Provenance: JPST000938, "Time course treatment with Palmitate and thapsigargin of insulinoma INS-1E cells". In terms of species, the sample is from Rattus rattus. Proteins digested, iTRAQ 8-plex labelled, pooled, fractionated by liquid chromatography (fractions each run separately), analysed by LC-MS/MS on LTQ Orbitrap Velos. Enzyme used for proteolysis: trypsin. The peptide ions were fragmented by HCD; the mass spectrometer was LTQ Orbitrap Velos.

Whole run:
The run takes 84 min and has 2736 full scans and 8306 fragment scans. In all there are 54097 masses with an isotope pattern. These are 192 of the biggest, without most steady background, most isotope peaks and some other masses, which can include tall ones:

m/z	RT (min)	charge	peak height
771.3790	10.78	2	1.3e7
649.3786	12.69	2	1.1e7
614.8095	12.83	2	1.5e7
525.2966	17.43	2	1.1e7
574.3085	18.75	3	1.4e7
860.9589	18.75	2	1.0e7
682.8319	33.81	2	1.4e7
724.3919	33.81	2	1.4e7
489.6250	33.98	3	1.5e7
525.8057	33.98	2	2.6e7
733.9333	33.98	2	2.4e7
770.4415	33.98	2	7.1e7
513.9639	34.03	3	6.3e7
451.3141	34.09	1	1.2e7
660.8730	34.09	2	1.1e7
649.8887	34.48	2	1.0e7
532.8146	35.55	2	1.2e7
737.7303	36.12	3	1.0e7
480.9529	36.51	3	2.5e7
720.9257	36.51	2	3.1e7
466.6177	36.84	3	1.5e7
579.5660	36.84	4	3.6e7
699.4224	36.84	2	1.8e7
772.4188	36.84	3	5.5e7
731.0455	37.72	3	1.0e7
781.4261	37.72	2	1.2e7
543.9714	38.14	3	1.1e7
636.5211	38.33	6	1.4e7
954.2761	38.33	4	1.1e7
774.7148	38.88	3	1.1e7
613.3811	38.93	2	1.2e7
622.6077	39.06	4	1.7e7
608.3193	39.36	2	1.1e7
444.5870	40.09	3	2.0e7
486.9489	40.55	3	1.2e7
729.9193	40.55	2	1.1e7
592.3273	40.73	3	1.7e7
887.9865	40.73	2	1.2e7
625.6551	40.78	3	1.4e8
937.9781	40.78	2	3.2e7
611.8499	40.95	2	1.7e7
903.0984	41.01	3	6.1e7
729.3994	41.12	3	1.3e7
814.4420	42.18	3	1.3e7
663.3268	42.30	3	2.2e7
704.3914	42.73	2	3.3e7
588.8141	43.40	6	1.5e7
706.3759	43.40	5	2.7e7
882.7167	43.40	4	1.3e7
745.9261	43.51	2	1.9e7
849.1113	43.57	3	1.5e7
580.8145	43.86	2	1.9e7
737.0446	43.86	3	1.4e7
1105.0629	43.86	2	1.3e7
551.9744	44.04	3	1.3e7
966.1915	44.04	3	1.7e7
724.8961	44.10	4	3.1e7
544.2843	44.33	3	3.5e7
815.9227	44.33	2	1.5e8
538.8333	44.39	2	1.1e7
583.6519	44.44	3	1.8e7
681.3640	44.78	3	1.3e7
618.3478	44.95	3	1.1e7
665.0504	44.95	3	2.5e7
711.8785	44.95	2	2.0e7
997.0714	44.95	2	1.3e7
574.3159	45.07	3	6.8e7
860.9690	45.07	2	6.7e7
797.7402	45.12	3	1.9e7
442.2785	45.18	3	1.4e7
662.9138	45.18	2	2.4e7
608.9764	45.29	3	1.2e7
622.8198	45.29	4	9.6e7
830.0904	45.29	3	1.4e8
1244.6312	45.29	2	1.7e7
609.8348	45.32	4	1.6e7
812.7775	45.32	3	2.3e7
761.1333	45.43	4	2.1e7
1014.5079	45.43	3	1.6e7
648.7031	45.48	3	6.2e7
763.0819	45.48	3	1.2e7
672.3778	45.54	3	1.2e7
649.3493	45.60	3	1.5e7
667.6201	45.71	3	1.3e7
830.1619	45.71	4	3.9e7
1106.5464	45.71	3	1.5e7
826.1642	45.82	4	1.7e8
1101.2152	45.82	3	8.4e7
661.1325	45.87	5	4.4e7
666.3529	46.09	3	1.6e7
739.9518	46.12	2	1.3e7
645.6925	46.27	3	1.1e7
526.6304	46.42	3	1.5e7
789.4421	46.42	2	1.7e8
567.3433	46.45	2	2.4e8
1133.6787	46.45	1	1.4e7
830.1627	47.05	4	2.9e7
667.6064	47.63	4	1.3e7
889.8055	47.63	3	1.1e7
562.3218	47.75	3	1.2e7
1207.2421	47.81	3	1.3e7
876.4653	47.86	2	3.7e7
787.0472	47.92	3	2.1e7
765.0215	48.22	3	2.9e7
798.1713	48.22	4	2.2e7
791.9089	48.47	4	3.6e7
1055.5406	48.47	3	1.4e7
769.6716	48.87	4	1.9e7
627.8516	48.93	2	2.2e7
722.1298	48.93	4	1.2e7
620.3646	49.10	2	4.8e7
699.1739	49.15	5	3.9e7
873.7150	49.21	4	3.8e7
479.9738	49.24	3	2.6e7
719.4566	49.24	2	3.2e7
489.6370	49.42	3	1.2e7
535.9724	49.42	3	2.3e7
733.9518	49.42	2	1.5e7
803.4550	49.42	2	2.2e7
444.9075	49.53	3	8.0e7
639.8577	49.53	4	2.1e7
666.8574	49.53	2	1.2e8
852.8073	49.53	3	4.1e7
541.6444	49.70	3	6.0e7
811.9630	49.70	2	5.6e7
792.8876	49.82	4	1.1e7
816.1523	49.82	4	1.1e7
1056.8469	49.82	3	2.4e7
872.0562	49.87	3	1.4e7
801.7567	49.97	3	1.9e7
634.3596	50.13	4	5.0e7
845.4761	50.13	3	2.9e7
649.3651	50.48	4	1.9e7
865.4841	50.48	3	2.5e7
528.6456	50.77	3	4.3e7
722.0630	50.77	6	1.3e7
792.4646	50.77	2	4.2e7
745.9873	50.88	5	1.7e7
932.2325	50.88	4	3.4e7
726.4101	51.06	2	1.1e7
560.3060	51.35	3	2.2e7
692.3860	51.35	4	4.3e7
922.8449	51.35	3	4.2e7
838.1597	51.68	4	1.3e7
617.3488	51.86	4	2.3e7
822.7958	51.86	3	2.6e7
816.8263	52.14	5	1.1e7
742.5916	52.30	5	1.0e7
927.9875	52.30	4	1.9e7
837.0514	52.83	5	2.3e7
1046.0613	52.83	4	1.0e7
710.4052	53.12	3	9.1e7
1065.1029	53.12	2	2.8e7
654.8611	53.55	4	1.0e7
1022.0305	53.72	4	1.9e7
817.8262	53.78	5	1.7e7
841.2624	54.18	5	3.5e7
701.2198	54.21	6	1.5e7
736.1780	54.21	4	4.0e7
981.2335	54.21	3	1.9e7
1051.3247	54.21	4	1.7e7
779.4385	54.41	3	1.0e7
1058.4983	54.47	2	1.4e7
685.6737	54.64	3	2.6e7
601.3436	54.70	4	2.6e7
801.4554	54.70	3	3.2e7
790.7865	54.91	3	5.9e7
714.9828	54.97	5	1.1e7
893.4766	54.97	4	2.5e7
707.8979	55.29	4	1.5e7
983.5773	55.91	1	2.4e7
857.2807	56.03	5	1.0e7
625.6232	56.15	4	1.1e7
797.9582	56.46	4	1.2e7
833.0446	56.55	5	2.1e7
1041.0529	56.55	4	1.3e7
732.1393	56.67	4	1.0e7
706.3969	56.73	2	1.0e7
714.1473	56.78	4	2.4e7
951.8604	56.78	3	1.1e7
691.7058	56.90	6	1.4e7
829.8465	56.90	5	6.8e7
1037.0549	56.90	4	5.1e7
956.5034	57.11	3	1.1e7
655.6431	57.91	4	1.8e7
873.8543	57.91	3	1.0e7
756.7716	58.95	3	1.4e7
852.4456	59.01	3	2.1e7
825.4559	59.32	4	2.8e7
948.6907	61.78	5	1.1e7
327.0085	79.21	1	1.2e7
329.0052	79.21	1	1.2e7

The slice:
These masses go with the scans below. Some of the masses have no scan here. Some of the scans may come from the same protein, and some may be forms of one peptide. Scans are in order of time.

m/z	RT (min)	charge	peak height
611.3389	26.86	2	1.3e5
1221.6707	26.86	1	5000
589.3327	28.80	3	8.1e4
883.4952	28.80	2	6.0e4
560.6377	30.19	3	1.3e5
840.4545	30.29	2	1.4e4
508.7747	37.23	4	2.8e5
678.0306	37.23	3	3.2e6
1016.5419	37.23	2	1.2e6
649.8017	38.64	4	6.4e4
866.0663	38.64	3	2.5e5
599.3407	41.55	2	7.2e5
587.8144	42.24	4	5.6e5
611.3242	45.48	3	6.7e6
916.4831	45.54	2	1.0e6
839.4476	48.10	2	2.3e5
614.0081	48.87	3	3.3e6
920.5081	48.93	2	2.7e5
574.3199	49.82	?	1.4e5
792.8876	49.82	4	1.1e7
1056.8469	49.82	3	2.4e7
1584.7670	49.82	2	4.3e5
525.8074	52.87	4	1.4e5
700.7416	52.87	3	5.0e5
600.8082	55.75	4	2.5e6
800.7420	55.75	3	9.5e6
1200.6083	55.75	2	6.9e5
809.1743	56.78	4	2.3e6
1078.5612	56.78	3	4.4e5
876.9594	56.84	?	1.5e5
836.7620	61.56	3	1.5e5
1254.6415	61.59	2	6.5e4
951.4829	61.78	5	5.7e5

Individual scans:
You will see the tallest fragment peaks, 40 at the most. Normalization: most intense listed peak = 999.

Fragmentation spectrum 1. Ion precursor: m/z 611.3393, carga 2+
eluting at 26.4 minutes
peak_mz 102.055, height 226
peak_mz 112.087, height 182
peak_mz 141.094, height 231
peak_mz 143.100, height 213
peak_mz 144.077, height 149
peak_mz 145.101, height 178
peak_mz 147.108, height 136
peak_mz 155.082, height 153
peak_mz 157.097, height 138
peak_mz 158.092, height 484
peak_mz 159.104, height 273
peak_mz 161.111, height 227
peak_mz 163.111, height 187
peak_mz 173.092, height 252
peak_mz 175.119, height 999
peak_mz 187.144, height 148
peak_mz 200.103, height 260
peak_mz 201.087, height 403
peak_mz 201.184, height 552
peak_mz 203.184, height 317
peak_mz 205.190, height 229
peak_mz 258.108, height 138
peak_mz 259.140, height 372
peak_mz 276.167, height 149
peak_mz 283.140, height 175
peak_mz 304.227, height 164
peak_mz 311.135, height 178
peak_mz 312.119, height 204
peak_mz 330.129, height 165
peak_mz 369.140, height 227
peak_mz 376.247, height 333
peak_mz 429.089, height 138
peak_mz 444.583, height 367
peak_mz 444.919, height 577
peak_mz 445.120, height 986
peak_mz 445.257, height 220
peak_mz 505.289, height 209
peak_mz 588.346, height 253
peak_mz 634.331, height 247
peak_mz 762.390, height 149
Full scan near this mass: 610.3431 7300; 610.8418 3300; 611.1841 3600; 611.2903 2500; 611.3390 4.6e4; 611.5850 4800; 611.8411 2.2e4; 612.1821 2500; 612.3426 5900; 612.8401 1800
Leading candidate: [iTRAQ8plex]-AEEAGALTR - high, 99%
Source protein: Ribosome biogenesis protein BOP1 (Bop1, Q562C2, Rattus norvegicus)
Peak labels: 175.119 = y(1), 276.167 = y(2), 588.346 = y(6), 376.247 = b(1), 505.289 = b(2), 634.331 = b(3), 762.390 = b(5), 158.092 = y(1)-NH3, 259.140 = y(2)-NH3, 200.103 = int AGA, 258.108 = int EAG, 312.119 = int EEA-H2O, 330.129 = int EEA, 102.055 = imm(E), 112.087 = imm(R-NH3)

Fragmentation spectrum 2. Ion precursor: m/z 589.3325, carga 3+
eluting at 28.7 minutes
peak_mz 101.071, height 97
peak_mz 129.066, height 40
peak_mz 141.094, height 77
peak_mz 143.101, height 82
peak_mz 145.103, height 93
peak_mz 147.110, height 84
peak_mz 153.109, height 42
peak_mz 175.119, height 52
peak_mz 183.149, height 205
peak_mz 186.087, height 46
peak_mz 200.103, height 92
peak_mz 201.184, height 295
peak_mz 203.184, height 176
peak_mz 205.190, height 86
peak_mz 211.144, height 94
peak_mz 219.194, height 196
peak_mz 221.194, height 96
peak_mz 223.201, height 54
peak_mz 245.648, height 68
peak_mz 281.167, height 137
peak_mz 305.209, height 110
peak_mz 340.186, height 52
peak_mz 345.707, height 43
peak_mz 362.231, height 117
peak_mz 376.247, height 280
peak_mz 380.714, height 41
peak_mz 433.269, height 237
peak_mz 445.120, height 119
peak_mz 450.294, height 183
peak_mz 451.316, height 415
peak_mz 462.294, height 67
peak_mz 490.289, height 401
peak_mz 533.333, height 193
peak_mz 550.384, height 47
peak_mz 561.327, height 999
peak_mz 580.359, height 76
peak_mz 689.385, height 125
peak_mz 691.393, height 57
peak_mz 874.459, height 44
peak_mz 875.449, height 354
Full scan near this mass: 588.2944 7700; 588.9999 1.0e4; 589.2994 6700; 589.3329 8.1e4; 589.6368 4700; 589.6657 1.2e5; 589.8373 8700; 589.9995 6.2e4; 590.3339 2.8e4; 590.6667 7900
Leading candidate: [iTRAQ8plex]-AGQPLESDNVK[iTRAQ8plex] - high, 99%
Source protein: TBC1 domain family member 24 (Tbc1d24, A0A0G2K5B0, Rattus norvegicus)
Peak labels: 451.316 = y(1), 550.384 = y(2), 376.247 = b(1), 433.269 = b(2), 561.327 = b(3), 533.333 = a(3), 340.186 = int PLE, 101.071 = imm(Q), 305.209 = cleaved tag

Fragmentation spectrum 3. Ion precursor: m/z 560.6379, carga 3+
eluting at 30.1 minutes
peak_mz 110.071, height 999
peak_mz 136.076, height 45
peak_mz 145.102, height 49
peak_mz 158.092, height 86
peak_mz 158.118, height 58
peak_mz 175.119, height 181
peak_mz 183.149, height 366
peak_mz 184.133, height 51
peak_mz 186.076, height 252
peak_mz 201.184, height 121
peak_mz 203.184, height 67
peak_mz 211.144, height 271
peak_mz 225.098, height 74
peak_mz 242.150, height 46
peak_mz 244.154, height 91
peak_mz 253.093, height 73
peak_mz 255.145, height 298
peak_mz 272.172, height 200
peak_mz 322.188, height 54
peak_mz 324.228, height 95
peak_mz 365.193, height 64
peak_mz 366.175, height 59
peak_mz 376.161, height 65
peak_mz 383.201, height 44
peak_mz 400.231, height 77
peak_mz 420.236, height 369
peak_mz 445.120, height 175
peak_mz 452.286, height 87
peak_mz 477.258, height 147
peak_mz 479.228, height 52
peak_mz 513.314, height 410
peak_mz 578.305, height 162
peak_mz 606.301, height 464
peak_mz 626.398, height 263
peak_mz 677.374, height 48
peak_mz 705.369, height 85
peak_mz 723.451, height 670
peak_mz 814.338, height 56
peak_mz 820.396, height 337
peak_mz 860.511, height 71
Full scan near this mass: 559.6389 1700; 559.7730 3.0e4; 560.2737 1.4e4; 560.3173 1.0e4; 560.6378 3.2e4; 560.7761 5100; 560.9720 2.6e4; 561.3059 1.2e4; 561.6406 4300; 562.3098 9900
Leading candidate: [iTRAQ8plex]-DGEVDHPIIQPR - high, 99%
Source protein: Voltage-dependent L-type calcium channel subunit alpha (Cacna1c, A0A8I5YBT4, Rattus norvegicus)
Peak labels: 175.119 = y(1), 272.172 = y(2), 400.231 = y(3), 513.314 = y(4), 626.398 = y(5), 723.451 = y(6), 860.511 = y(7), 420.236 = b(1), 477.258 = b(2), 606.301 = b(3), 705.369 = b(4), 820.396 = b(5), 479.228 = b(6)++, 158.092 = y(1)-NH3, 255.145 = y(2)-NH3, 383.201 = y(3)-NH3, 578.305 = a(3), 677.374 = a(4), 183.149 = int PI-CO, 211.144 = int PI, 225.098 = int DH-CO, 242.150 = int IQ, 253.093 = int DH, 324.228 = int PII, 452.286 = int PIIQ, 110.071 = imm(H)

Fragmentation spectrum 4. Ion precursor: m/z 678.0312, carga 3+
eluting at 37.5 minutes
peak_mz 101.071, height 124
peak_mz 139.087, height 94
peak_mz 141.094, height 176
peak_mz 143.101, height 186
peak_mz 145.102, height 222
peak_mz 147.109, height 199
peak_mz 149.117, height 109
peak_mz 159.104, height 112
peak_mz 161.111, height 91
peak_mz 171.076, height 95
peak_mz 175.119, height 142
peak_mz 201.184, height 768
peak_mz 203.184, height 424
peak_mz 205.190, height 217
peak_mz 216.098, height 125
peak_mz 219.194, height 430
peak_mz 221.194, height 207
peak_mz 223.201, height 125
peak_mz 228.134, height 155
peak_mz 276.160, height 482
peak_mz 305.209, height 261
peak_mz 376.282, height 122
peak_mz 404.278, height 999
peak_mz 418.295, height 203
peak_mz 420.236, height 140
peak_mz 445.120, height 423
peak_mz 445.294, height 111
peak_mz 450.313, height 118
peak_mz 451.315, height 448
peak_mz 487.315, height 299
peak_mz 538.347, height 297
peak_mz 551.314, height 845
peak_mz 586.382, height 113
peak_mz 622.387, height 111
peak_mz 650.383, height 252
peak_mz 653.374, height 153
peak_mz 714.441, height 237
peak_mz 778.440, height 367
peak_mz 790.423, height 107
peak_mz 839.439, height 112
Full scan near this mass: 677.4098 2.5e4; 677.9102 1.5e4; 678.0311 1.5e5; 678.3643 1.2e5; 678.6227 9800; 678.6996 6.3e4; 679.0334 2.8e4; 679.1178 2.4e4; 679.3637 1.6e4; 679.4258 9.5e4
Leading candidate: [iTRAQ8plex]-VM[Oxidation]VQINTSGEDSK[iTRAQ8plex] - high, 99%
Source protein: Pyridoxal phosphate homeostasis protein (Plpbp, A0ABK0LN13, Rattus norvegicus)
Peak labels: 451.315 = y(1), 538.347 = y(2), 653.374 = y(3), 839.439 = y(5), 404.278 = b(1), 551.314 = b(2), 650.383 = b(3), 778.440 = b(4), 487.315 = b(2)-CH4SO, 586.382 = b(3)-CH4SO, 714.441 = b(4)-CH4SO, 376.282 = a(1), 622.387 = a(3), 101.071 = imm(Q), 305.209 = cleaved tag

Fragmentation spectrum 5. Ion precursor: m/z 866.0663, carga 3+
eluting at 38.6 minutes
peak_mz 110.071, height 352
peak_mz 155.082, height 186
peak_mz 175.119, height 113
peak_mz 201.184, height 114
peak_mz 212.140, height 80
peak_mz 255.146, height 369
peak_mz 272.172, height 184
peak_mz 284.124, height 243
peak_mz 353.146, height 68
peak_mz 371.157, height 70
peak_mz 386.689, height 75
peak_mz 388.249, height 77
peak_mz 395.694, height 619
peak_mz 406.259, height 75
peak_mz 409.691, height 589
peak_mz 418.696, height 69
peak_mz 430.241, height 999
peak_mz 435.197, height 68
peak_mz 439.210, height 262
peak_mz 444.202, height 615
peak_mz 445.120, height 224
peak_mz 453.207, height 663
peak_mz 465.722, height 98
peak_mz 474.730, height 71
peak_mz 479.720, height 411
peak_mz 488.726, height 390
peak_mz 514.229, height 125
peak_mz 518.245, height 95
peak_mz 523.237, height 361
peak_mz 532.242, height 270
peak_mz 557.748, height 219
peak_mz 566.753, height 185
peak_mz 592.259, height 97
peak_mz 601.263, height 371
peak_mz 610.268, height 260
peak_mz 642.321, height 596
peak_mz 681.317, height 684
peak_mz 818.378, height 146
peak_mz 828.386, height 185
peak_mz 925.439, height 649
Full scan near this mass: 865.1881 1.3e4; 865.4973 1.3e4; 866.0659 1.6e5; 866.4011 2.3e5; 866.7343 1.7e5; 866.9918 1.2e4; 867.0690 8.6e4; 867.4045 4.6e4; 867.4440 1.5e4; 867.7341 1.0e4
Leading candidate: [iTRAQ8plex]-TC[Carbamidomethyl]DHSASSSLSSFPGEPDSAPR - high, 99%
Source protein: Protein Shroom2 (Shroom2, Q7TP36, Rattus norvegicus)
Peak labels: 175.119 = y(1), 272.172 = y(2), 430.241 = y(4), 642.321 = y(6), 828.386 = y(8), 925.439 = y(9), 406.259 = b(1), 681.317 = b(3), 818.378 = b(4), 409.691 = b(4)++, 453.207 = b(5)++, 488.726 = b(6)++, 532.242 = b(7)++, 255.146 = y(2)-NH3, 444.202 = b(5)-H2O++, 479.720 = b(6)-H2O++, 523.237 = b(7)-H2O++, 566.753 = b(8)-H2O++, 610.268 = b(9)-H2O++, 155.082 = int PG, 284.124 = int PGE, 371.157 = int PDSA, 110.071 = imm(H)

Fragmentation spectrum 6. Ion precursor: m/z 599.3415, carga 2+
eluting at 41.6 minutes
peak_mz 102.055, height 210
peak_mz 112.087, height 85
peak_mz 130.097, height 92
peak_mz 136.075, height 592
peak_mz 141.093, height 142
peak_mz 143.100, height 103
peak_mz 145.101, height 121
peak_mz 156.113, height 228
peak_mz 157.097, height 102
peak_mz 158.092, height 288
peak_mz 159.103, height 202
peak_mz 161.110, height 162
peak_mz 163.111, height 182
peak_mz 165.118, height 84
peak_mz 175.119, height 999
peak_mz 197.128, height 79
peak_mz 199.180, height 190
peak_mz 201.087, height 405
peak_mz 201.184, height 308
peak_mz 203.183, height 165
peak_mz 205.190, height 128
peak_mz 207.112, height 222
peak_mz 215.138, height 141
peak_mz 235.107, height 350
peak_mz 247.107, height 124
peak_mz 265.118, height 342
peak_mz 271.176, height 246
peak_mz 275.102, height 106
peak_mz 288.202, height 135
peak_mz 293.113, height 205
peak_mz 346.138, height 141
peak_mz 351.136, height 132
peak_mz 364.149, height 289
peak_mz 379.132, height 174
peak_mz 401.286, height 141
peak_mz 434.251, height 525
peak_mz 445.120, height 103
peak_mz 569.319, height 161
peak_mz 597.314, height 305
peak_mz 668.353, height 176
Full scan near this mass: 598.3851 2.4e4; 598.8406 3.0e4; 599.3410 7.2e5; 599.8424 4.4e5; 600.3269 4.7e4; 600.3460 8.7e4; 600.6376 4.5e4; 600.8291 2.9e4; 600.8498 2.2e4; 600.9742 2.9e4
Leading candidate: [iTRAQ8plex]-EYAEIIR - high, 99%
Source protein: E2 ubiquitin-conjugating enzyme (Ube2r2, B2RZ96, Rattus norvegicus)
Peak labels: 175.119 = y(1), 288.202 = y(2), 401.286 = y(3), 434.251 = b(1), 597.314 = b(2), 668.353 = b(3), 158.092 = y(1)-NH3, 271.176 = y(2)-NH3, 569.319 = a(2), 201.087 = int AE, 207.112 = int YA-CO, 235.107 = int YA, 346.138 = int YAE-H2O, 364.149 = int YAE, 102.055 = imm(E), 112.087 = imm(R-NH3), 136.075 = imm(Y)

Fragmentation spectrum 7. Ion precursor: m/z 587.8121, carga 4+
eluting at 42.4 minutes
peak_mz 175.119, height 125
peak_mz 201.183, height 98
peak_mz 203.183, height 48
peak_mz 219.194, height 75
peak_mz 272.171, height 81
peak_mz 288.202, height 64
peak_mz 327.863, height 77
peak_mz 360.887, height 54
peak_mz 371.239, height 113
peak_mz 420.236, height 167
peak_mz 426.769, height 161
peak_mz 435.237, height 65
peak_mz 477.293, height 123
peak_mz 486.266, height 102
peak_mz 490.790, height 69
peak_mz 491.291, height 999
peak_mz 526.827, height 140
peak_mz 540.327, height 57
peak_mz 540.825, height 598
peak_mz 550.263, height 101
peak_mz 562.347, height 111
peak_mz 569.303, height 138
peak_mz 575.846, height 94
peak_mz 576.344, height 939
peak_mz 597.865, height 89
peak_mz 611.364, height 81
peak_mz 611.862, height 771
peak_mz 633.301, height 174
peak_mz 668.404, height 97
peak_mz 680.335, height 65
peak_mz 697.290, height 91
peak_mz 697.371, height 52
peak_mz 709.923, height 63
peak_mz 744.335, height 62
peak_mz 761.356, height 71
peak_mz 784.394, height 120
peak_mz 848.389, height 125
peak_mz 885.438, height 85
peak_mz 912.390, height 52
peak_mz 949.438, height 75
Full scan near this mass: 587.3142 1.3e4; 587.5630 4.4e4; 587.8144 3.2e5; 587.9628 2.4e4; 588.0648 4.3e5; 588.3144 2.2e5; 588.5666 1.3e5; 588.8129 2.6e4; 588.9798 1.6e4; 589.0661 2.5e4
Leading candidate: [iTRAQ8plex]-DK[iTRAQ8plex]EVAALTSQM[Oxidation]DM[Oxidation]LR - high, 99%
Source protein: CAP-GLY domain containing linker protein 2 (Clip2, G3V949, Rattus norvegicus)
Peak labels: 175.119 = y(1), 288.202 = y(2), 435.237 = y(3), 550.263 = y(4), 697.290 = y(5), 912.390 = y(7), 420.236 = b(1), 426.769 = b(2)++, 491.291 = b(3)++, 540.825 = b(4)++, 576.344 = b(5)++, 611.862 = b(6)++, 668.404 = b(7)++, 371.239 = y(3)-CH4SO, 486.266 = y(4)-CH4SO, 633.301 = y(5)-CH4SO, 761.356 = y(6)-CH4SO, 848.389 = y(7)-CH4SO, 949.438 = y(8)-CH4SO, 709.923 = b(8)-H2O++, 562.347 = int K[iTRAQ8plex]E

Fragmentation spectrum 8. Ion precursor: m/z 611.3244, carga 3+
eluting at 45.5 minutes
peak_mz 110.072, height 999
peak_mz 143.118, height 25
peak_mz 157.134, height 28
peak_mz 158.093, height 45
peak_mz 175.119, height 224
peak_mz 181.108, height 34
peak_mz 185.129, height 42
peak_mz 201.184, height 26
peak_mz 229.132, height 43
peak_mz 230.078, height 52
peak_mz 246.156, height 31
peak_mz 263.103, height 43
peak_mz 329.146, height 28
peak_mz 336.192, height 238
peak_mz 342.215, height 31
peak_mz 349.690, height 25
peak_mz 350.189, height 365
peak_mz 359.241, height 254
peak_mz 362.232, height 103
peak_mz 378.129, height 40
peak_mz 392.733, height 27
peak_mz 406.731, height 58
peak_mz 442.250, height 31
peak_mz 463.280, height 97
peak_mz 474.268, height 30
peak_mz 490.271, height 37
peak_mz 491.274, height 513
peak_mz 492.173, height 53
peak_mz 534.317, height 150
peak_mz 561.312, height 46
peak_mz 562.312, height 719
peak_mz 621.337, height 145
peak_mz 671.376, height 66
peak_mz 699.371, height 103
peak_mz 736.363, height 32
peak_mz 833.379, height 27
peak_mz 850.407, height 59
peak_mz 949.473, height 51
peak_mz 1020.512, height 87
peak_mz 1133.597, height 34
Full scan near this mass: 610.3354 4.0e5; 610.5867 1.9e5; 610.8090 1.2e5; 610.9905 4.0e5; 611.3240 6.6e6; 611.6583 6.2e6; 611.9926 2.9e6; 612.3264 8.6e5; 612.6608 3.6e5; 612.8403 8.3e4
Leading candidate: [iTRAQ8plex]-GEAHLAVNDFDLAR - high, 99%
Source protein: Peptidyl-prolyl cis-trans isomerase FKBP4 (Fkbp4, Q9QVC8, Rattus norvegicus)
Peak labels: 175.119 = y(1), 246.156 = y(2), 359.241 = y(3), 474.268 = y(4), 621.337 = y(5), 736.363 = y(6), 850.407 = y(7), 949.473 = y(8), 1020.512 = y(9), 1133.597 = y(10), 362.232 = b(1), 491.274 = b(2), 562.312 = b(3), 699.371 = b(4), 350.189 = b(4)++, 406.731 = b(5)++, 442.250 = b(6)++, 158.093 = y(1)-NH3, 229.132 = y(2)-NH3, 342.215 = y(3)-NH3, 833.379 = y(7)-NH3, 463.280 = a(2), 534.317 = a(3), 671.376 = a(4), 157.134 = int LA-CO, 185.129 = int LA, 230.078 = int ND, 263.103 = int DF, 329.146 = int VND, 378.129 = int DFD, 492.173 = int NDFD, 110.072 = imm(H)

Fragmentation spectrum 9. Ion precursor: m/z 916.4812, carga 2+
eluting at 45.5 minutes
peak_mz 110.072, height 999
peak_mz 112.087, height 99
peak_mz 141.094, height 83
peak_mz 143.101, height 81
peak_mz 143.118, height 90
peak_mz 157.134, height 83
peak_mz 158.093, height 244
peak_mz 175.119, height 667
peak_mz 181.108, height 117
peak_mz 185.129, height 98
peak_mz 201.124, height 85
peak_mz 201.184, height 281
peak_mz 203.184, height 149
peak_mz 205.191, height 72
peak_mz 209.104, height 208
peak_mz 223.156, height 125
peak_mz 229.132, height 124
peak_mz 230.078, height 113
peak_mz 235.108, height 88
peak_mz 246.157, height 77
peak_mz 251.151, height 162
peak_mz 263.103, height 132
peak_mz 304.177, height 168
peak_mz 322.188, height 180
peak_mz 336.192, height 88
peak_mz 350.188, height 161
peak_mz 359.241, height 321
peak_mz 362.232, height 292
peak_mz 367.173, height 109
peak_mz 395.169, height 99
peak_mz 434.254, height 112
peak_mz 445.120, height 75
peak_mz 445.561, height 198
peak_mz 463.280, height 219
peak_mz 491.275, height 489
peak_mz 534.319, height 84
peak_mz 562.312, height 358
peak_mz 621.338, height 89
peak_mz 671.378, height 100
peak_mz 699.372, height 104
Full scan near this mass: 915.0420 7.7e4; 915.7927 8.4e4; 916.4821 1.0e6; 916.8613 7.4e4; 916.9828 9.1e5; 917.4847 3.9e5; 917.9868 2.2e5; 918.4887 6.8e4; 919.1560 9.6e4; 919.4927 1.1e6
The same neutral mass as scan 8, in a different charge state and at about the same time. Shared peaks include that scan's b(1), b(2), b(3), b(4), y(1), y(2), y(3) and y(5).
Leading candidate: [iTRAQ8plex]-GEAHLAVNDFDLAR - high, 99%
Source protein: Peptidyl-prolyl cis-trans isomerase FKBP4 (Fkbp4, Q9QVC8, Rattus norvegicus)
Peak labels: 175.119 = y(1), 246.157 = y(2), 359.241 = y(3), 621.338 = y(5), 362.232 = b(1), 491.275 = b(2), 562.312 = b(3), 699.372 = b(4), 158.093 = y(1)-NH3, 229.132 = y(2)-NH3, 463.280 = a(2), 534.319 = a(3), 671.378 = a(4), 157.134 = int LA-CO, 181.108 = int AH-CO, 185.129 = int LA, 209.104 = int AH, 223.156 = int HL-CO, 230.078 = int ND, 235.108 = int DF-CO, 251.151 = int HL, 263.103 = int DF, 322.188 = int AHL, 110.072 = imm(H), 112.087 = imm(R-NH3)

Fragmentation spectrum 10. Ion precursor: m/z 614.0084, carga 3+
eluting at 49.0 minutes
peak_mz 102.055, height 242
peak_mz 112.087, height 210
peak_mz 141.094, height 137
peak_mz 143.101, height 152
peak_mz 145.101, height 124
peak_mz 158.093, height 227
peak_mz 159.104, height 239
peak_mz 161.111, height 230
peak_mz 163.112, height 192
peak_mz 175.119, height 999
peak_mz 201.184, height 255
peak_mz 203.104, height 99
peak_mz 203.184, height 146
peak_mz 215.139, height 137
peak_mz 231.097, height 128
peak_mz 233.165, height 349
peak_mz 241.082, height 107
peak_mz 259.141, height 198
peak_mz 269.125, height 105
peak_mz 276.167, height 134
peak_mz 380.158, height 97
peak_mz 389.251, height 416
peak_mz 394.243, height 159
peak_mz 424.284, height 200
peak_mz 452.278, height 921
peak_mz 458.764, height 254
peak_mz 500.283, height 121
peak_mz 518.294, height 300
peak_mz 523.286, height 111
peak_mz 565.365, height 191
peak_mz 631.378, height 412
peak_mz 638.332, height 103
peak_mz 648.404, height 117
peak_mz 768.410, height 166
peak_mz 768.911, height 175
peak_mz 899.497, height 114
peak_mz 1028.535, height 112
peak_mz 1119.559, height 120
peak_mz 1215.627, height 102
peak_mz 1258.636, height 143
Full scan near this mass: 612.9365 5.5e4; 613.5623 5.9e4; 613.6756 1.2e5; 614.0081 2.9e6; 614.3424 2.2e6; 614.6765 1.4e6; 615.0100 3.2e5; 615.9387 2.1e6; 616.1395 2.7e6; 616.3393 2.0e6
Leading candidate: [iTRAQ8plex]-FITEEERLELTR - high, 99%
Source protein: Aspartate--tRNA ligase, mitochondrial (Dars2, Q3KRD0, Rattus norvegicus)
Peak labels: 175.119 = y(1), 276.167 = y(2), 389.251 = y(3), 518.294 = y(4), 631.378 = y(5), 394.243 = y(6)++, 458.764 = y(7)++, 523.286 = y(8)++, 638.332 = y(10)++, 452.278 = b(1), 565.365 = b(2), 158.093 = y(1)-NH3, 259.141 = y(2)-NH3, 500.283 = y(4)-H2O, 899.497 = y(7)-NH3, 1028.535 = y(8)-NH3, 1258.636 = y(10)-NH3, 648.404 = b(3)-H2O, 424.284 = a(1), 203.104 = int TE-CO, 215.139 = int IT, 231.097 = int TE, 102.055 = imm(E), 112.087 = imm(R-NH3)

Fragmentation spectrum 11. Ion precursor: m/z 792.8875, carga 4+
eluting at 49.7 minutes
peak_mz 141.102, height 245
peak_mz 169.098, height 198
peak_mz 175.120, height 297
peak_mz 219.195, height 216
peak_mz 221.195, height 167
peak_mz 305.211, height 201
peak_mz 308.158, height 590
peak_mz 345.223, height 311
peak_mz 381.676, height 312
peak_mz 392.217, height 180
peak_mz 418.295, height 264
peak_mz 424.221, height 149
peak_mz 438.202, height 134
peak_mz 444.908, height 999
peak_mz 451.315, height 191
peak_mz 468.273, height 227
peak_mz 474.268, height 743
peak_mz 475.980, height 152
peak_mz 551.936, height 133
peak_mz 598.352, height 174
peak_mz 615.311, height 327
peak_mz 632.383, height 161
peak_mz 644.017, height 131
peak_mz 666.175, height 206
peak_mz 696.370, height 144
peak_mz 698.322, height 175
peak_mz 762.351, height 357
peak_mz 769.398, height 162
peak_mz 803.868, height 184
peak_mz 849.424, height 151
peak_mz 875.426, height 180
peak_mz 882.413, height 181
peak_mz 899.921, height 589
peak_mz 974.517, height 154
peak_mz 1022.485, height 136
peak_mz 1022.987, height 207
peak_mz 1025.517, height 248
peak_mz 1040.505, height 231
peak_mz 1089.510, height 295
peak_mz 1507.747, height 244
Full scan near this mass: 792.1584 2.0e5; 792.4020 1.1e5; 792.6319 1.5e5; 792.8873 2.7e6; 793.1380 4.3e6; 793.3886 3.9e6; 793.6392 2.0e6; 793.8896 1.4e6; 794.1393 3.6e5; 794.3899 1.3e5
Leading candidate: [iTRAQ8plex]-YM[Oxidation]M[Oxidation]IVDPAISSSGPAGSYRPYDEGLR - high, 99%
Source protein: Lysosomal alpha-glucosidase (Gaa, Q6P7A9, Rattus norvegicus)
Peak labels: 175.120 = y(1), 345.223 = y(3), 474.268 = y(4), 849.424 = y(7), 438.202 = y(11)+++, 769.398 = y(14)++, 899.921 = y(17)++, 1040.505 = y(20)++, 468.273 = b(1), 615.311 = b(2), 762.351 = b(3), 875.426 = b(4), 974.517 = b(5), 1089.510 = b(6), 803.868 = y(15)-H2O++, 1025.517 = b(6)-CH4SO, 141.102 = int PA-CO, 169.098 = int PA, 305.211 = cleaved tag

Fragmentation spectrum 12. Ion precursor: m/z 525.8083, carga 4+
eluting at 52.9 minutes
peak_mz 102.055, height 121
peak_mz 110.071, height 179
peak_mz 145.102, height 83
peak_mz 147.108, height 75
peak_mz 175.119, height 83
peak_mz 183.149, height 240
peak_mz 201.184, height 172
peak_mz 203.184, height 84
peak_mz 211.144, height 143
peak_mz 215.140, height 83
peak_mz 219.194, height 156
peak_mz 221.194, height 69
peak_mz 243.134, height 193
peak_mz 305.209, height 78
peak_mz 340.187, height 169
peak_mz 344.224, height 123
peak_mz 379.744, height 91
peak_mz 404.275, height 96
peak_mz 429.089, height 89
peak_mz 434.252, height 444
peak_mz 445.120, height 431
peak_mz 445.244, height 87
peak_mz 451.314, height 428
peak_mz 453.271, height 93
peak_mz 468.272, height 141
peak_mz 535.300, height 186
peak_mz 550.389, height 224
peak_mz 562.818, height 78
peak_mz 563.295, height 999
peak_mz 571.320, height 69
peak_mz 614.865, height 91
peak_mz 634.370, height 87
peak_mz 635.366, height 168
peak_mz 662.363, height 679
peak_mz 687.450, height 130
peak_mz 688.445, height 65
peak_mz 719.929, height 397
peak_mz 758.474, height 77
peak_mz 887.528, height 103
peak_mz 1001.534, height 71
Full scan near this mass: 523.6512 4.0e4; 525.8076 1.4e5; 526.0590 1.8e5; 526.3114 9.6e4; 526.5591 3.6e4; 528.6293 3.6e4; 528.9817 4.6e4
Leading candidate: [iTRAQ8plex]-EEVPLELVEAHVK[iTRAQ8plex] - high, 99%
Source protein: SWI/SNF related, matrix associated, actin dependent regulator of chromatin, subfamily c, member 1 (Predicted), isoform CRA_a (Smarcc1, A6I3D4, Rattus norvegicus)
Peak labels: 451.314 = y(1), 550.389 = y(2), 687.450 = y(3), 344.224 = y(3)++, 758.474 = y(4), 379.744 = y(4)++, 887.528 = y(5), 614.865 = y(8)++, 719.929 = y(10)++, 434.252 = b(1), 563.295 = b(2), 662.363 = b(3), 1001.534 = b(6), 535.300 = a(2), 634.370 = a(3), 183.149 = int PL-CO, 211.144 = int PL, 215.140 = int LE-CO, 243.134 = int LE, 340.187 = int PLE, 453.271 = int PLEL, 102.055 = imm(E), 110.071 = imm(H), 305.209 = cleaved tag, 688.445 = y(3) isotope

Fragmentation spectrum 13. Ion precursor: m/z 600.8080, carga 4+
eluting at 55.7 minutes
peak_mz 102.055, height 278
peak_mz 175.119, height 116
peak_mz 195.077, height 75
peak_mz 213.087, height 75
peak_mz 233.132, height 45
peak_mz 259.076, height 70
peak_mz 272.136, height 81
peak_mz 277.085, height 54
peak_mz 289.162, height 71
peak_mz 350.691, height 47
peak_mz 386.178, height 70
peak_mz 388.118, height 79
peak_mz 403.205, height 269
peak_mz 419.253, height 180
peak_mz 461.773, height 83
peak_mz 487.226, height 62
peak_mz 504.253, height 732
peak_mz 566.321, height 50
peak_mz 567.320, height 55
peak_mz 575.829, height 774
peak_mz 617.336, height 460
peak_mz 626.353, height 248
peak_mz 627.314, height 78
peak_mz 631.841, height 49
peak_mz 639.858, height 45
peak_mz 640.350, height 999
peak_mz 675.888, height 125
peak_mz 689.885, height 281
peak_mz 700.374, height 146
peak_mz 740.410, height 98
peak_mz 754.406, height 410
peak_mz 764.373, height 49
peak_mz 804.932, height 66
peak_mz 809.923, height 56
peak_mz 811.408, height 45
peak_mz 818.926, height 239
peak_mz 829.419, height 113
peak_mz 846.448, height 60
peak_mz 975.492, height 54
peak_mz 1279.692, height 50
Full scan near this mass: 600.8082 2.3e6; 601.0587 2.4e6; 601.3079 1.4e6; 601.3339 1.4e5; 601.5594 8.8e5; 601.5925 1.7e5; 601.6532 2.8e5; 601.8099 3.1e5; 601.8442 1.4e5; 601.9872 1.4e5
Leading candidate: [iTRAQ8plex]-NFSLRIDEVEEM[Oxidation]LTNNR - high, 99%
Source protein: NADH dehydrogenase [ubiquinone] iron-sulfur protein 2, mitochondrial (Ndufs2, Q641Y2, Rattus norvegicus)
Peak labels: 175.119 = y(1), 289.162 = y(2), 403.205 = y(3), 504.253 = y(4), 617.336 = y(5), 764.373 = y(6), 419.253 = b(1), 566.321 = b(2), 461.773 = b(5)++, 575.829 = b(7)++, 1279.692 = b(8), 640.350 = b(8)++, 689.885 = b(9)++, 754.406 = b(10)++, 818.926 = b(11)++, 272.136 = y(2)-NH3, 386.178 = y(3)-NH3, 487.226 = y(4)-NH3, 700.374 = y(6)-CH4SO, 829.419 = y(7)-CH4SO, 567.320 = b(7)-NH3++, 631.841 = b(8)-NH3++, 809.923 = b(11)-H2O++, 259.076 = int EM[Oxidation]-H2O, 277.085 = int EM[Oxidation], 102.055 = imm(E)

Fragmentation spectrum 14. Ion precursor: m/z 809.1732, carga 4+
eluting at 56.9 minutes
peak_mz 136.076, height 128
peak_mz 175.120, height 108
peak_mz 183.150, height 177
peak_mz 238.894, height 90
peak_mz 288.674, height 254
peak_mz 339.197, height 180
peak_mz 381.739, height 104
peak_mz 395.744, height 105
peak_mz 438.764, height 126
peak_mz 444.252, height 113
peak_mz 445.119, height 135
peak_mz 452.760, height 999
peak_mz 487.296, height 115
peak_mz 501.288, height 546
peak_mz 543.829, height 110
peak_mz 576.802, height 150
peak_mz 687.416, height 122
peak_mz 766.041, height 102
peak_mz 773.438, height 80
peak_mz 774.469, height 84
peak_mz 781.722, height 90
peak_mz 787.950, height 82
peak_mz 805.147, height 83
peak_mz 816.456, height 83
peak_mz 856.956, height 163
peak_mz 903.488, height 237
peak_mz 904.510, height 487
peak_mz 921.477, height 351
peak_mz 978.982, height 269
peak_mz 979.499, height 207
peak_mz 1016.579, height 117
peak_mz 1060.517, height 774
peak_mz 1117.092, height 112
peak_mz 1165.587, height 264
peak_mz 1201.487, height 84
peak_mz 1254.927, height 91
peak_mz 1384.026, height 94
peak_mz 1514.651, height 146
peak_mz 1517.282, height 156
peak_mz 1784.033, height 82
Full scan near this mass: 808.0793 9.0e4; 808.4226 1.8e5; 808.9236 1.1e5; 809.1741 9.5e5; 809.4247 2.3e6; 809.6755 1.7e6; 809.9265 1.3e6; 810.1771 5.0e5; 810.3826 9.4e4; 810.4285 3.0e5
Leading candidate: [iTRAQ8plex]-RDTINPLYDETFRYEISESLLAQR - high, 99%
Source protein: Synaptotagmin-like protein 4 (Sytl4, Q8VHQ7, Rattus norvegicus)
Peak labels: 175.120 = y(1), 487.296 = y(4), 687.416 = y(6), 816.456 = y(7), 903.488 = y(8), 1016.579 = y(9), 856.956 = y(14)++, 921.477 = y(15)++, 978.982 = y(16)++, 1060.517 = y(17)++, 1165.587 = y(19)++, 288.674 = b(2)++, 339.197 = b(3)++, 395.744 = b(4)++, 904.510 = b(5), 452.760 = b(5)++, 501.288 = b(6)++, 773.438 = b(4)-NH3, 444.252 = b(5)-NH3++, 136.076 = imm(Y), 979.499 = y(16)++ isotope

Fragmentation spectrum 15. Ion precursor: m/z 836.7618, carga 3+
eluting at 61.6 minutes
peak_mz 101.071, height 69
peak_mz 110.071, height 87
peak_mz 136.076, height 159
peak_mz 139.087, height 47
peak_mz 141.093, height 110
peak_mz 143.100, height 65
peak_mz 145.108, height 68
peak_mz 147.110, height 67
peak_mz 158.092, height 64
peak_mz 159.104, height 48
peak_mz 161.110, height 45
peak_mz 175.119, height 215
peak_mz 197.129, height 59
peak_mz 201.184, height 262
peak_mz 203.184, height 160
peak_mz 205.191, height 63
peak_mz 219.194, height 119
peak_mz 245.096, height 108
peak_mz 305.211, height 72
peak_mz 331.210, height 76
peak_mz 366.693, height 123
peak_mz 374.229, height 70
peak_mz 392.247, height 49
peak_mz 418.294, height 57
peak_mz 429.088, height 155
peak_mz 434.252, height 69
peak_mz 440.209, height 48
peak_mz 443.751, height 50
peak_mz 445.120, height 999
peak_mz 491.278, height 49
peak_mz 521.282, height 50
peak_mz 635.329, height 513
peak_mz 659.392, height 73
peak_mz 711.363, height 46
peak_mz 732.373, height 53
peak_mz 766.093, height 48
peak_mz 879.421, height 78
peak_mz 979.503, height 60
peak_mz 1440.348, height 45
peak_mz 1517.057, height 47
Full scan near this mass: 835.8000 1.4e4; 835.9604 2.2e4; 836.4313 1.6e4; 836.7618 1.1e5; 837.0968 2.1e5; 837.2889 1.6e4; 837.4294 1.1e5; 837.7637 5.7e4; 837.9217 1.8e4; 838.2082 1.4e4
Leading candidate: [iTRAQ8plex]-SENPM[Oxidation]VQLFYGTFLTEGVR - fairly high, 90%
Source protein: Ubiquitin carboxyl-terminal hydrolase 28 (Usp28, D3ZJ96, Rattus norvegicus)
Peak labels: 175.119 = y(1), 331.210 = y(3), 979.503 = y(9), 392.247 = b(1), 521.282 = b(2), 635.329 = b(3), 732.373 = b(4), 879.421 = b(5), 158.092 = y(1)-NH3, 101.071 = imm(Q), 136.076 = imm(Y), 305.211 = cleaved tag

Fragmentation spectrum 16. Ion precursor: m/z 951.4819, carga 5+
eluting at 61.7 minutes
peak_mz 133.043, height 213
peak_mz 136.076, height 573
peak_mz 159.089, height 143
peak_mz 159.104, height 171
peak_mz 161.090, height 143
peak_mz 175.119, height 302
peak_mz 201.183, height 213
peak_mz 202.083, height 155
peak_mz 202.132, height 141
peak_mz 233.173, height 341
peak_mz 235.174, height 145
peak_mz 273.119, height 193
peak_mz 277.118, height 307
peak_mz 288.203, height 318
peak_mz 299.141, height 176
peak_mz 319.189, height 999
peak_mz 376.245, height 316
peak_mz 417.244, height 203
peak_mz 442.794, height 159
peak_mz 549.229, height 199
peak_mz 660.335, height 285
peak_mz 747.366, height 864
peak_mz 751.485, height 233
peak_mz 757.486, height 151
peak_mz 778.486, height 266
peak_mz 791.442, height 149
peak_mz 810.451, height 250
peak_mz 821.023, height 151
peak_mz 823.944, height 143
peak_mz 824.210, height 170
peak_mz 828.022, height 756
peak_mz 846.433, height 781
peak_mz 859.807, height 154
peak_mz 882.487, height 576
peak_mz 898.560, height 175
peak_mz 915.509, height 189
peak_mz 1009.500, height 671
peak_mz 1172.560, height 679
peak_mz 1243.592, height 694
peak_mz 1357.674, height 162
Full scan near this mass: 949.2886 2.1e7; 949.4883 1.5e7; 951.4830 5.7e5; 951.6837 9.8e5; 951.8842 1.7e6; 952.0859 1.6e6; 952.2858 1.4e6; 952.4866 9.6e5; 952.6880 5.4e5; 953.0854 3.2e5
Leading candidate: none found

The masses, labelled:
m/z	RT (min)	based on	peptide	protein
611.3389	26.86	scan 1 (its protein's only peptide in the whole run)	[iTRAQ8plex]-AEEAGALTR	Bop1 (rests on one peptide)
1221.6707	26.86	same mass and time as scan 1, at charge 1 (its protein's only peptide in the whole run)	[iTRAQ8plex]-AEEAGALTR	Bop1 (rests on one peptide)
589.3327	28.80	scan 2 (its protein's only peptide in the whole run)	[iTRAQ8plex]-AGQPLESDNVK[iTRAQ8plex]	Tbc1d24 (rests on one peptide)
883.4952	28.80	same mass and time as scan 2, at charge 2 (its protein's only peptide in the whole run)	[iTRAQ8plex]-AGQPLESDNVK[iTRAQ8plex]	Tbc1d24 (rests on one peptide)
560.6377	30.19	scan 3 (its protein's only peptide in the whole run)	[iTRAQ8plex]-DGEVDHPIIQPR	Cacna1c (rests on one peptide)
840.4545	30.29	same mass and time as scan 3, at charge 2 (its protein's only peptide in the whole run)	[iTRAQ8plex]-DGEVDHPIIQPR	Cacna1c (rests on one peptide)
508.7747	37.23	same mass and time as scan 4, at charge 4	[iTRAQ8plex]-VM[Oxidation]VQINTSGEDSK[iTRAQ8plex]	Plpbp
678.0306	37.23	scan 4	[iTRAQ8plex]-VM[Oxidation]VQINTSGEDSK[iTRAQ8plex]	Plpbp
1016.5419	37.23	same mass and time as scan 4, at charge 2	[iTRAQ8plex]-VM[Oxidation]VQINTSGEDSK[iTRAQ8plex]	Plpbp
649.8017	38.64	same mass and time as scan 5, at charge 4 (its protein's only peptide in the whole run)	[iTRAQ8plex]-TC[Carbamidomethyl]DHSASSSLSSFPGEPDSAPR	Shroom2 (rests on one peptide)
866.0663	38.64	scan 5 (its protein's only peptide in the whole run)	[iTRAQ8plex]-TC[Carbamidomethyl]DHSASSSLSSFPGEPDSAPR	Shroom2 (rests on one peptide)
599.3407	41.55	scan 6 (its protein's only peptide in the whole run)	[iTRAQ8plex]-EYAEIIR	Ube2r2 (rests on one peptide)
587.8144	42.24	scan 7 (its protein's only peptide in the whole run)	[iTRAQ8plex]-DK[iTRAQ8plex]EVAALTSQM[Oxidation]DM[Oxidation]LR	Clip2 (rests on one peptide)
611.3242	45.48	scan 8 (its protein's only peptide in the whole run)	[iTRAQ8plex]-GEAHLAVNDFDLAR	Fkbp4 (rests on one peptide)
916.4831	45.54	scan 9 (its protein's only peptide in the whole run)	[iTRAQ8plex]-GEAHLAVNDFDLAR	Fkbp4 (rests on one peptide)
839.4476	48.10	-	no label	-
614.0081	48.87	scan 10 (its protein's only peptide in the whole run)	[iTRAQ8plex]-FITEEERLELTR	Dars2 (rests on one peptide)
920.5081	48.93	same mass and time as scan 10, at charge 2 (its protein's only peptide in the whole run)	[iTRAQ8plex]-FITEEERLELTR	Dars2 (rests on one peptide)
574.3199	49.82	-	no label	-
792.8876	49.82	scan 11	[iTRAQ8plex]-YM[Oxidation]M[Oxidation]IVDPAISSSGPAGSYRPYDEGLR	Gaa
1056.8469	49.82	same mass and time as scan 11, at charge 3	[iTRAQ8plex]-YM[Oxidation]M[Oxidation]IVDPAISSSGPAGSYRPYDEGLR	Gaa
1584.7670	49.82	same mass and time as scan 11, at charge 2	[iTRAQ8plex]-YM[Oxidation]M[Oxidation]IVDPAISSSGPAGSYRPYDEGLR	Gaa
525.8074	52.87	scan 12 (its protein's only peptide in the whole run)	[iTRAQ8plex]-EEVPLELVEAHVK[iTRAQ8plex]	Smarcc1 (rests on one peptide)
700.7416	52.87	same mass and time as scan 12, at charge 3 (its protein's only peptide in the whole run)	[iTRAQ8plex]-EEVPLELVEAHVK[iTRAQ8plex]	Smarcc1 (rests on one peptide)
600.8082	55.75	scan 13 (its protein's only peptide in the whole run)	[iTRAQ8plex]-NFSLRIDEVEEM[Oxidation]LTNNR	Ndufs2 (rests on one peptide)
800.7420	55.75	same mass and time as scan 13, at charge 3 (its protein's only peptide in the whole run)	[iTRAQ8plex]-NFSLRIDEVEEM[Oxidation]LTNNR	Ndufs2 (rests on one peptide)
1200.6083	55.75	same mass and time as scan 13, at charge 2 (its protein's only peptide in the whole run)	[iTRAQ8plex]-NFSLRIDEVEEM[Oxidation]LTNNR	Ndufs2 (rests on one peptide)
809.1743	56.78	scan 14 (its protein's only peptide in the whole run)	[iTRAQ8plex]-RDTINPLYDETFRYEISESLLAQR	Sytl4 (rests on one peptide)
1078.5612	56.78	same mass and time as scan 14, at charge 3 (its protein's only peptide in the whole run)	[iTRAQ8plex]-RDTINPLYDETFRYEISESLLAQR	Sytl4 (rests on one peptide)
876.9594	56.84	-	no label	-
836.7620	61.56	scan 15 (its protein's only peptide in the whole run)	[iTRAQ8plex]-SENPM[Oxidation]VQLFYGTFLTEGVR	Usp28 (rests on one peptide)
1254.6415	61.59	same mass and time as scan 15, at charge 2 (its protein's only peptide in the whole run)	[iTRAQ8plex]-SENPM[Oxidation]VQLFYGTFLTEGVR	Usp28 (rests on one peptide)
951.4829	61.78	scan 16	no label	-